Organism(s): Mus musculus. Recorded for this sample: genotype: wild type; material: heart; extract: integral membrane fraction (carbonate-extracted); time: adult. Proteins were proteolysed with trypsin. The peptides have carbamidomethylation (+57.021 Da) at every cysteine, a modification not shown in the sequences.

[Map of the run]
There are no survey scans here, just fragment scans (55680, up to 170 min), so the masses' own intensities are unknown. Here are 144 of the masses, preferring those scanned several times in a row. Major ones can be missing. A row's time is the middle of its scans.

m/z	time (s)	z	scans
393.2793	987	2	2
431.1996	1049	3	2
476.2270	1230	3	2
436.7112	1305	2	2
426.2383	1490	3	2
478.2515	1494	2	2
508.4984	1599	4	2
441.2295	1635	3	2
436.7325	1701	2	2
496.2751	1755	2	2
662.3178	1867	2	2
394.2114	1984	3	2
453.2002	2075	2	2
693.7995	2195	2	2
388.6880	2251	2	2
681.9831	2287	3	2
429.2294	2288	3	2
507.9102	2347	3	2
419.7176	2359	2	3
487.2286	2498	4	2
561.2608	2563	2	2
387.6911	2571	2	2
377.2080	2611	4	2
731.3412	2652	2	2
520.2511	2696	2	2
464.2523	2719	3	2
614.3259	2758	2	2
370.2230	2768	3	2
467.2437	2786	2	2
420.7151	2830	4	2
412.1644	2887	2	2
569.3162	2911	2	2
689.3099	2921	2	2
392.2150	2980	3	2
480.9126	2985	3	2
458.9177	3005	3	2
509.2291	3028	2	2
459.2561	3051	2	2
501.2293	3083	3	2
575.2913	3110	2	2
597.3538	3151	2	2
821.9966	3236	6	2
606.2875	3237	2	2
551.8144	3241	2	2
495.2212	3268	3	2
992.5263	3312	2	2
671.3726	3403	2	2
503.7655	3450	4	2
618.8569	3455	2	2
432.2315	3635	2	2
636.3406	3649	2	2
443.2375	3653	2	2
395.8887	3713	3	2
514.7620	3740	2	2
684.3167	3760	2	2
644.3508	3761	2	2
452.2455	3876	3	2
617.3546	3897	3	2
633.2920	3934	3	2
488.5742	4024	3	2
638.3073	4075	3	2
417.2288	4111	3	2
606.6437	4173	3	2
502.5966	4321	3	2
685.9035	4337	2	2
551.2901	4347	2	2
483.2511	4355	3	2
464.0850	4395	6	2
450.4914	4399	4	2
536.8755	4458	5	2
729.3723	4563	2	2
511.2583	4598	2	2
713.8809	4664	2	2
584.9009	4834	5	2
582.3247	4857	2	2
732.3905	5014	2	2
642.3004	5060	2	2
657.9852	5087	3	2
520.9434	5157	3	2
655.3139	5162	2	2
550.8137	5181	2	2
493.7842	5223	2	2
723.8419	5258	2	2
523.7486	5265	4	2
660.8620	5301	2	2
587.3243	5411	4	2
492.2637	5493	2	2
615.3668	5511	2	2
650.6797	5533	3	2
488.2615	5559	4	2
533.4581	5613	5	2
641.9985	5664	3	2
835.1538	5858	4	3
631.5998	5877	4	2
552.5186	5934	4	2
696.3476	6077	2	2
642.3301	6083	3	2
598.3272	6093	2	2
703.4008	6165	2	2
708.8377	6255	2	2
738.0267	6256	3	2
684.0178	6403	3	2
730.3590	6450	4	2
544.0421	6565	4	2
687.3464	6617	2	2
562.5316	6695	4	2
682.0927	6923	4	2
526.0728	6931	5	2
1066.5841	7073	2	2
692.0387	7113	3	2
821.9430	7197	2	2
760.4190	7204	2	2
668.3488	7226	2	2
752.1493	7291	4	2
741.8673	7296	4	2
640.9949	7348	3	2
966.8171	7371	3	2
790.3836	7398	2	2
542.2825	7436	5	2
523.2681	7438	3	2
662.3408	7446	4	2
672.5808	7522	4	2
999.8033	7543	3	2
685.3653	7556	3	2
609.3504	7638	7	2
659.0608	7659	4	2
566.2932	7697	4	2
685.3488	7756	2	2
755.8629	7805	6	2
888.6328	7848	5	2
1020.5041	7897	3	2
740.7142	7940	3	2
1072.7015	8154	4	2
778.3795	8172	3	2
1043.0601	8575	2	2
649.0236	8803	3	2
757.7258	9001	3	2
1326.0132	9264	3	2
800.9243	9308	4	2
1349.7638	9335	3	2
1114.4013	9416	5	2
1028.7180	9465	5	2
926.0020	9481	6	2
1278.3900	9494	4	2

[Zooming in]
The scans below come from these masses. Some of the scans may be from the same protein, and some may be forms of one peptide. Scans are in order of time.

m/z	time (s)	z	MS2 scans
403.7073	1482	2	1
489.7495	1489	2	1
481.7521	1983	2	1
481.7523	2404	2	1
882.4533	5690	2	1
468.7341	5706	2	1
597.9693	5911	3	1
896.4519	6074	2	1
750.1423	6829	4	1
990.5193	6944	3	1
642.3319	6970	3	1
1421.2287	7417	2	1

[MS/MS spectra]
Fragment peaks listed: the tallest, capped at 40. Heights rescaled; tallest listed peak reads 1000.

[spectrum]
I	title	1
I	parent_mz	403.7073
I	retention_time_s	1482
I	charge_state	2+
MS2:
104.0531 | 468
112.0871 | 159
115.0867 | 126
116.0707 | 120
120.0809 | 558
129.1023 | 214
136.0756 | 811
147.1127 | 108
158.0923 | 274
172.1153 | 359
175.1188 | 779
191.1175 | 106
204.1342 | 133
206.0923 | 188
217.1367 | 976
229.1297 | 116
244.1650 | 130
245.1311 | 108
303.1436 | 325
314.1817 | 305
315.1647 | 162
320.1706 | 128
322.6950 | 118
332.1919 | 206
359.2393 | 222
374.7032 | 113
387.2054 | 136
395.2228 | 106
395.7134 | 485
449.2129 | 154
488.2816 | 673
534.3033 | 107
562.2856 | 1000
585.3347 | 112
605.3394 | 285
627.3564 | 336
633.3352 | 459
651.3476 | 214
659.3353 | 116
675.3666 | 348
Peak identities:
147.1127,y1
204.1342,y2
332.1919,y3
562.2856,y5
675.3666,y6
245.1311,b2
129.1023,y1-H2O
314.1817,y3-H2O
315.1647,y3-NH3
217.1367,a2
104.0531,M immonium
Best hit: MLTEQGK
Probability: 0.98
Protein: NAD(P) transhydrogenase, mitochondrial (Nnt, Q61941)

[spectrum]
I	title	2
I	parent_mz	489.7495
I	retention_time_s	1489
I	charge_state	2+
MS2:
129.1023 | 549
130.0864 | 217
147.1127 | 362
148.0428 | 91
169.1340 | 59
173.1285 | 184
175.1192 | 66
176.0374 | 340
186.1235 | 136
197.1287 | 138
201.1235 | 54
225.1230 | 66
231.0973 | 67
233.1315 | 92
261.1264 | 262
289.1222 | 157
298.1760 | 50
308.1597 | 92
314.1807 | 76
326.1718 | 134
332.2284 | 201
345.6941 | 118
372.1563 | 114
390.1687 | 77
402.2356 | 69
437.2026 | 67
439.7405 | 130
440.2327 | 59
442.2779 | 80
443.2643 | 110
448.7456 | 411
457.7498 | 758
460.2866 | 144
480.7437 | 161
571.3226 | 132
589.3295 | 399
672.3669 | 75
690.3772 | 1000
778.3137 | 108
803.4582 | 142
Peak identities:
147.1127,y1
332.2284,y3
460.2866,y4
589.3295,y5
690.3772,y6
345.6941,y6²⁺
803.4582,y7
402.2356,y7²⁺
176.0374,b1
289.1222,b2
390.1687,b3
129.1023,y1-H2O
130.0864,y1-NH3
442.2779,y4-H2O
443.2643,y4-NH3
571.3226,y5-H2O
672.3669,y6-H2O
225.1230,b2-CH4SO
326.1718,b3-CH4SO
372.1563,b3-H2O
148.0428,a1
261.1264,a2
457.7498,parent-CH4SO²⁺
480.7437,parent-H2O²⁺
186.1235,int. GK
231.0973,int. TE
314.1807,int. QGK
Best hit: [Formyl]-M[Oxidation]LTEQGKK
Probability: 0.90
Protein: NAD(P) transhydrogenase, mitochondrial (Nnt, Q61941)

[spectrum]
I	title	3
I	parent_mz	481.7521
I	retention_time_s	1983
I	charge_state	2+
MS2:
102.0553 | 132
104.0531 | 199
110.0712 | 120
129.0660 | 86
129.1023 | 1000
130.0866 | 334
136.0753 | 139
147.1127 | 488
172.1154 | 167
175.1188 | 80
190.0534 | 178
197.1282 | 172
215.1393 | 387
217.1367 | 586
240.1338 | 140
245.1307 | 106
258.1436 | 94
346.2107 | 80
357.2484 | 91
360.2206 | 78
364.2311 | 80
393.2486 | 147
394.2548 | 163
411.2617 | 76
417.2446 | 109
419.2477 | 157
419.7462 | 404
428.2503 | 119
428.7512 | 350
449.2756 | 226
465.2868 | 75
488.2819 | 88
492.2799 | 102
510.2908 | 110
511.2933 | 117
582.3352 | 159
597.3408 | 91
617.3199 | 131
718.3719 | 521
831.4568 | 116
Relative to scan 1, this peptide measures about 156.09 Da heavier. Recurring here: scan 1's b2 and y1. Shifted by that mass: that scan's y2 to 360.2206 (y3 here), y3 to 488.2819 (y4 here), y5 to 718.3719 (y6 here), y6 to 831.4568 (y7 here).
Peak identities:
147.1127,y1
360.2206,y3
488.2819,y4
617.3199,y5
718.3719,y6
831.4568,y7
245.1307,b2
129.1023,y1-H2O
130.0866,y1-NH3
217.1367,a2
102.0553,E immonium
104.0531,M immonium
Best hit: MLTEQGK[Formyl]K
Probability: 0.90
Protein: NAD(P) transhydrogenase, mitochondrial (Nnt, Q61941)

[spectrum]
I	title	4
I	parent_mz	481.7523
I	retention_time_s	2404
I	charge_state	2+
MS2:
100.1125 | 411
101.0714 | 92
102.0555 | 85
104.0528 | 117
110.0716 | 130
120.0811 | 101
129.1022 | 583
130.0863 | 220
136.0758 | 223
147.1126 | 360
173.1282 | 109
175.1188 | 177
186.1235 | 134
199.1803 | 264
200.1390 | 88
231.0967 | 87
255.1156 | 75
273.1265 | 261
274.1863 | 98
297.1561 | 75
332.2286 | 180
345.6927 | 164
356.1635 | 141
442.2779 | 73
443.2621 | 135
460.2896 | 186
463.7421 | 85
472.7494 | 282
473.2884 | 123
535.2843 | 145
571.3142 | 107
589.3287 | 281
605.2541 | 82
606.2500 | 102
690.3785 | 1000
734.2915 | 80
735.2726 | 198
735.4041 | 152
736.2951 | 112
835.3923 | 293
Relative to scan 2, the neutral mass is about 15.99 Da lighter. Shared peaks include scan 2's y1, y3, y4, y5, y6 and y6²⁺. Shifted by that mass: scan 2's b2 to 273.1265.
Peak identities:
147.1126,y1
332.2286,y3
460.2896,y4
589.3287,y5
690.3785,y6
345.6927,y6²⁺
273.1265,b2
129.1022,y1-H2O
130.0863,y1-NH3
442.2779,y4-H2O
443.2621,y4-NH3
571.3142,y5-H2O
255.1156,b2-H2O
356.1635,b3-H2O
472.7494,parent-H2O²⁺
186.1235,int. GK
231.0967,int. TE
101.0714,Q immonium
102.0555,E immonium
104.0528,M immonium
Best hit: [Formyl]-MLTEQGKK
Probability: 0.85
Protein: NAD(P) transhydrogenase, mitochondrial (Nnt, Q61941)

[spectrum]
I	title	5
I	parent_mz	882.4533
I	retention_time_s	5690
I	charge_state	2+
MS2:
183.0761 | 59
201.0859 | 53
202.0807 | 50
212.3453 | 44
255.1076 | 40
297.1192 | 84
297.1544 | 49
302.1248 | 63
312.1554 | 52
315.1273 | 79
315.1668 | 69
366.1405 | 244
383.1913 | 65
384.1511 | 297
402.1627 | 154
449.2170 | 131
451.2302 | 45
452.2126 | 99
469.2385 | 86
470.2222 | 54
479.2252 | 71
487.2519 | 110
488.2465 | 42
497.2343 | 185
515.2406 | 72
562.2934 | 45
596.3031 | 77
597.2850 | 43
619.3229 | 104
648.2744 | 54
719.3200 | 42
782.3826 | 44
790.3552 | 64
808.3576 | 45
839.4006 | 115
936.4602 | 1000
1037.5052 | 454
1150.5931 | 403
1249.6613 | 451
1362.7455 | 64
Peak identities:
449.2170,y4
562.2934,y5
619.3229,y6
782.3826,y7
839.4006,y8
936.4602,y9
1037.5052,y10
1150.5931,y11
1249.6613,y12
1362.7455,y13
201.0859,b2
315.1273,b3
402.1627,b4
515.2406,b5
183.0761,b2-H2O
297.1192,b3-H2O
384.1511,b4-H2O
497.2343,b5-H2O
596.3031,b6-H2O
597.2850,b6-NH3
487.2519,a5
202.0807,int. NS
297.1544,int. NSI-H2O
315.1668,int. NSI
488.2465,int. PGYGL
Best hit: EANSIVITPGYGLCAAK
Probability: 0.99
Protein: NAD(P) transhydrogenase, mitochondrial (Nnt, Q61941)

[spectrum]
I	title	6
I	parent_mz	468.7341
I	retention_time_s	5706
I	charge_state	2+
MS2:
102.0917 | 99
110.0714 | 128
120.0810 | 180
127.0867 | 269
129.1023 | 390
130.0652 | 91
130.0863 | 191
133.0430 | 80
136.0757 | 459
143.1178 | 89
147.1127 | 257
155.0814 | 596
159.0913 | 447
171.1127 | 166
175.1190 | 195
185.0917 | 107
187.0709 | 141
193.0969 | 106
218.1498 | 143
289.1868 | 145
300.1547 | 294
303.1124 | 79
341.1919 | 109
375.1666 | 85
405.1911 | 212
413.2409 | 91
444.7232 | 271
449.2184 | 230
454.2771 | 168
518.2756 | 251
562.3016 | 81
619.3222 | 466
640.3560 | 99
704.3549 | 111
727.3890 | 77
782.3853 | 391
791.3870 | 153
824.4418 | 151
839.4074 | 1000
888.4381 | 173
Against scan 5, the neutral mass is about 827.44 Da lighter. Recurring here: scan 5's y4, y5, y6, y7 and y8.
Peak identities:
147.1127,y1
218.1498,y2
289.1868,y3
449.2184,y4
562.3016,y5
619.3222,y6
782.3853,y7
839.4074,y8
155.0814,b2
375.1666,b4
129.1023,y1-H2O
130.0863,y1-NH3
127.0867,a2
143.1178,int. GL-CO
171.1127,int. GL
303.1124,int. CAA
133.0430,C(cam) immonium
136.0757,Y immonium
Best hit: PGYGLCAAK
Probability: 0.99
Protein: NAD(P) transhydrogenase, mitochondrial (Nnt, Q61941)

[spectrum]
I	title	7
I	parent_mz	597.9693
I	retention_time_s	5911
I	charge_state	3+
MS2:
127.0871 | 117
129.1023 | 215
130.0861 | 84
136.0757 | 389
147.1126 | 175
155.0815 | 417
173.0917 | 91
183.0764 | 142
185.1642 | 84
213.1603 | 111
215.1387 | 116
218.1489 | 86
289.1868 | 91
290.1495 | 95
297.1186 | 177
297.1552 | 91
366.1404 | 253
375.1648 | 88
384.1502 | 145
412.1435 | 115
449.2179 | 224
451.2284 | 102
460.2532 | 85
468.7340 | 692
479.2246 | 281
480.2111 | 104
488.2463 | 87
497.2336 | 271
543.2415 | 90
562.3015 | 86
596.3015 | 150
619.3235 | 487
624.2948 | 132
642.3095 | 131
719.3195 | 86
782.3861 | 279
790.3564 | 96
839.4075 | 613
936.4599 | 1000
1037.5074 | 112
Compared with scan 5, this peptide measures about 27.99 Da heavier. Shared peaks include scan 5's y4, y5, y6, y7, y8, y9 and y10. Moved by the same mass: scan 5's b5 to 543.2415.
Peak identities:
147.1126,y1
218.1489,y2
289.1868,y3
449.2179,y4
562.3015,y5
619.3235,y6
782.3861,y7
839.4075,y8
936.4599,y9
468.7340,y9²⁺
1037.5074,y10
543.2415,b5
642.3095,b6
129.1023,y1-H2O
130.0861,y1-NH3
183.0764,b2-H2O
297.1186,b3-H2O
412.1435,b4-H2O
624.2948,b6-H2O
173.0917,a2
127.0871,int. PG-CO
155.0815,int. PG
185.1642,int. IV-CO
213.1603,int. IV
215.1387,int. IT
375.1648,int. PGYG
488.2463,int. PGYGL
136.0757,Y immonium
Best hit: EANS[Formyl]IVITPGYGLCAAK
Probability: 0.65
Protein: NAD(P) transhydrogenase, mitochondrial (Nnt, Q61941), if the peptide is right

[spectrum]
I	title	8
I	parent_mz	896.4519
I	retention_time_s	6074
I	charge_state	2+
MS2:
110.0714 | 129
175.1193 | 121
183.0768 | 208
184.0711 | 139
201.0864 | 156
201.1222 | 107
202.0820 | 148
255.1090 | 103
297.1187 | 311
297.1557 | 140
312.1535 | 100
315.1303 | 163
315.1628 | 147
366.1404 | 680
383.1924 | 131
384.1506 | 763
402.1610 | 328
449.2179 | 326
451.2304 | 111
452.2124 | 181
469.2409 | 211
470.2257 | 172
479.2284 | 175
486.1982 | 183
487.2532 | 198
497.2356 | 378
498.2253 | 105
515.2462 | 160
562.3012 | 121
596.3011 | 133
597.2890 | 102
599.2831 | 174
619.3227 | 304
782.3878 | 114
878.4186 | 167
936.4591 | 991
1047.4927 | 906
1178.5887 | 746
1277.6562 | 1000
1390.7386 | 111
Against scan 5, this peptide measures about 28.00 Da heavier. Recurring here: scan 5's b3, b4, b5, y4, y5, y6, y7 and y9. Moved by the same mass: scan 5's y11 to 1178.5887, y12 to 1277.6562, y13 to 1390.7386.
Peak identities:
449.2179,y4
562.3012,y5
619.3227,y6
782.3878,y7
936.4591,y9
1178.5887,y11
1277.6562,y12
1390.7386,y13
201.0864,b2
315.1303,b3
402.1610,b4
515.2462,b5
201.1222,y2-NH3
1047.4927,y10-H2O
183.0768,b2-H2O
297.1187,b3-H2O
384.1506,b4-H2O
497.2356,b5-H2O
596.3011,b6-H2O
597.2890,b6-NH3
487.2532,a5
184.0711,int. NS-H2O
202.0820,int. NS
Best hit: EANSIVIT[Formyl]PGYGLCAAK
Probability: 0.90
Protein: NAD(P) transhydrogenase, mitochondrial (Nnt, Q61941)

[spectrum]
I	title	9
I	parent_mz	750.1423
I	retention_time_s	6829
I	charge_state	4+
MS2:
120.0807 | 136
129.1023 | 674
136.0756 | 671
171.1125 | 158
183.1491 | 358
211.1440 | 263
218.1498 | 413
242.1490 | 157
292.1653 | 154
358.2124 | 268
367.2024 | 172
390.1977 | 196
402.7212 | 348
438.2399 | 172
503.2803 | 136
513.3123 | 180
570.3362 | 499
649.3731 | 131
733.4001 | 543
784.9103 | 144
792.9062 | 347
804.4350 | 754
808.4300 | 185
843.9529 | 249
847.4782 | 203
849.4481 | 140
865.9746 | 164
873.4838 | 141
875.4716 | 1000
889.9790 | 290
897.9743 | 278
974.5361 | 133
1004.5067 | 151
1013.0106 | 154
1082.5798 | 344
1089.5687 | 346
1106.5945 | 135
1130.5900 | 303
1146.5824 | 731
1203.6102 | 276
Peak identities:
218.1498,y2
390.1977,y4
503.2803,y5
1146.5824,y11
792.9062,y14²⁺
849.4481,y15²⁺
897.9743,y16²⁺
513.3123,b5
570.3362,b6
733.4001,b7
367.2024,b7²⁺
804.4350,b8
402.7212,b8²⁺
875.4716,b9
438.2399,b9²⁺
974.5361,b10
1089.5687,b11
1203.6102,b12
129.1023,y1-H2O
1082.5798,y11-CH4SO
865.9746,y16-CH4SO²⁺
847.4782,a9
171.1125,int. LG
183.1491,int. PI-CO
211.1440,int. PI
242.1490,int. AAV
292.1653,int. YK
358.2124,int. PIF
649.3731,int. PIFYK
120.0807,F immonium
136.0756,Y immonium
Best hit: RSLGVGYAAVDNPIFYKPNTAM[Oxidation]LLGDAK
Probability: 0.99
Protein: NAD(P) transhydrogenase, mitochondrial (Nnt, Q61941)

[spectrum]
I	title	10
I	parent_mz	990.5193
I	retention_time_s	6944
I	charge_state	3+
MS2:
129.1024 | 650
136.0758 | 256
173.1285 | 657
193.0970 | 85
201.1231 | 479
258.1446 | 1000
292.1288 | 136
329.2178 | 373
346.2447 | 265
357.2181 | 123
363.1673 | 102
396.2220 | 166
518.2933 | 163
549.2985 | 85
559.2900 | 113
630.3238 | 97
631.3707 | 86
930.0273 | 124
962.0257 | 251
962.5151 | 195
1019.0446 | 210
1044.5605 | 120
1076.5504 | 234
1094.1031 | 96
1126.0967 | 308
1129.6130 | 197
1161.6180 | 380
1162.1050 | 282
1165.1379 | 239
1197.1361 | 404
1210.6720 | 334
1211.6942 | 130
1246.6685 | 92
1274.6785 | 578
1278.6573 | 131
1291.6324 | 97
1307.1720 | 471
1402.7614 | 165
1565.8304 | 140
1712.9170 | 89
Peak identities:
346.2447,y3
518.2933,y5
631.3707,y6
962.5151,y9
1274.6785,y12
1402.7614,y13
1565.8304,y14
1712.9170,y15
962.0257,y17²⁺
1019.0446,y18²⁺
1076.5504,y19²⁺
1126.0967,y20²⁺
1161.6180,y21²⁺
1197.1361,y22²⁺
1278.6573,y23²⁺
1307.1720,y24²⁺
201.1231,b2
258.1446,b3
357.2181,b4
129.1024,y1-H2O
329.2178,y3-NH3
1210.6720,y12-CH4SO
930.0273,y17-CH4SO²⁺
1044.5605,y19-CH4SO²⁺
1129.6130,y21-CH4SO²⁺
1165.1379,y22-CH4SO²⁺
1246.6685,y23-CH4SO²⁺
396.2220,b5-H2O
559.2900,b6-H2O
630.3238,b7-H2O
173.1285,a2
292.1288,int. GYA
363.1673,int. GYAA
136.0758,Y immonium
Best hit: SLGVGYAAVDNPIFYKPNTAM[Oxidation]LLGDAKK
Probability: 0.99
Protein: NAD(P) transhydrogenase, mitochondrial (Nnt, Q61941)

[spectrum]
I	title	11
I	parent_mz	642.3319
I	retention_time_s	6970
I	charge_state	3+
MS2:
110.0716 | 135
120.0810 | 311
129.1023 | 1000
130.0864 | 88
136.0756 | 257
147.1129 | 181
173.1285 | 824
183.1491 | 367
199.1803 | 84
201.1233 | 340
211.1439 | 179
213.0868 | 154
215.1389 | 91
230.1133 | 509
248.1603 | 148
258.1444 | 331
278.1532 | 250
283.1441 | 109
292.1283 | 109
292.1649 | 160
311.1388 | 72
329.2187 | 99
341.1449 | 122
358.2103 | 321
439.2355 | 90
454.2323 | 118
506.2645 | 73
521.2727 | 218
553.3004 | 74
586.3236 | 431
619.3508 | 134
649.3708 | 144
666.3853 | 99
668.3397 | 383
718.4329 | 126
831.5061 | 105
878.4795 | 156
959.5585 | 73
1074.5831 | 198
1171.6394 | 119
Compared with scan 10, the neutral mass is about 1044.56 Da lighter. The peaks in common include that scan's b2 and b3. Moved by the same mass: that scan's y12 to 230.1133 (y2 here), y14 to 521.2727 (y4 here), y15 to 668.3397 (y5 here).
Peak identities:
230.1133,y2
358.2103,y3
521.2727,y4
668.3397,y5
878.4795,y7
201.1233,b2
258.1444,b3
213.0868,y2-NH3
173.1285,a2
183.1491,int. PI-CO
211.1439,int. PI
283.1441,int. FY-CO
292.1283,int. GYA
292.1649,int. YK
311.1388,int. FY
439.2355,int. FYK
649.3708,int. PIFYK
120.0810,F immonium
136.0756,Y immonium
Best hit: SLGVGYAAVDNPIFYKPN
Probability: 0.90
Protein: NAD(P) transhydrogenase, mitochondrial (Nnt, Q61941)

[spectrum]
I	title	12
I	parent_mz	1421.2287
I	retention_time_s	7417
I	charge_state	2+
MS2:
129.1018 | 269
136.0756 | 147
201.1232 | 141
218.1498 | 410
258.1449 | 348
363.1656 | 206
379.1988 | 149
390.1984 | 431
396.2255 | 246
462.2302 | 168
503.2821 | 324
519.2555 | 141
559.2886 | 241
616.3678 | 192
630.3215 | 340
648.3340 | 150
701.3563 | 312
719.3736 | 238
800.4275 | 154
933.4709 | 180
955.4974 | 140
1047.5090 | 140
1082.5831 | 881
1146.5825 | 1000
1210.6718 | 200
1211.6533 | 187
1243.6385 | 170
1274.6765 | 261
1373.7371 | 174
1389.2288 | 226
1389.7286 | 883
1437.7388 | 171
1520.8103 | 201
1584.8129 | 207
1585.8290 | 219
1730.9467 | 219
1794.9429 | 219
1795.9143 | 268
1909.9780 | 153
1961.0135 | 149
Relative to scan 10, this peptide measures about 128.09 Da lighter. Shared peaks include that scan's b2 and b3. Shifted by that mass: scan 10's y3 to 218.1498 (y2 here), y5 to 390.1984 (y4 here), y6 to 503.2821 (y5 here), y12 to 1146.5825 (y11 here), y13 to 1274.6765 (y12 here).
Peak identities:
218.1498,y2
390.1984,y4
503.2821,y5
616.3678,y6
1146.5825,y11
1274.6765,y12
1437.7388,y13
1584.8129,y14
1794.9429,y16
201.1232,b2
258.1449,b3
648.3340,b7
719.3736,b8
933.4709,b10
1047.5090,b11
129.1018,y1-H2O
1082.5831,y11-CH4SO
1210.6718,y12-CH4SO
1373.7371,y13-CH4SO
1520.8103,y14-CH4SO
1730.9467,y16-CH4SO
396.2255,b5-H2O
559.2886,b6-H2O
630.3215,b7-H2O
701.3563,b8-H2O
800.4275,b9-H2O
1389.2288,parent-CH4SO²⁺
363.1656,int. GYAA
136.0756,Y immonium
1585.8290,y14 13C
Best hit: SLGVGYAAVDNPIFYKPNTAM[Oxidation]LLGDAK
Probability: 0.99
Protein: NAD(P) transhydrogenase, mitochondrial (Nnt, Q61941)

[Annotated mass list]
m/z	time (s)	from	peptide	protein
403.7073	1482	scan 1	MLTEQGK	Nnt
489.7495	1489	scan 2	[Formyl]-M[Oxidation]LTEQGKK	Nnt
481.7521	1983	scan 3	MLTEQGK[Formyl]K	Nnt
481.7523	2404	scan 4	[Formyl]-MLTEQGKK	Nnt
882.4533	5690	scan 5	EANSIVITPGYGLCAAK	Nnt
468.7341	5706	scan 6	PGYGLCAAK	Nnt
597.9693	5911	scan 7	EANS[Formyl]IVITPGYGLCAAK (uncertain)	Nnt, if the peptide is right
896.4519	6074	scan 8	EANSIVIT[Formyl]PGYGLCAAK	Nnt
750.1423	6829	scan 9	RSLGVGYAAVDNPIFYKPNTAM[Oxidation]LLGDAK	Nnt
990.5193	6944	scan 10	SLGVGYAAVDNPIFYKPNTAM[Oxidation]LLGDAKK	Nnt
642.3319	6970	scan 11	SLGVGYAAVDNPIFYKPN	Nnt
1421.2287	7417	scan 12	SLGVGYAAVDNPIFYKPNTAM[Oxidation]LLGDAK	Nnt

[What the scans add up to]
- Scans 1, 2, 3, 4, 5, 6, 8, 9, 10, 11 and 12: 8 peptides of NAD(P) transhydrogenase, mitochondrial (Nnt, Q61941). These scans cover residues 923-939, 950-957 and 1043-1071 of its 1086 residues. Scan 7 may belong here too.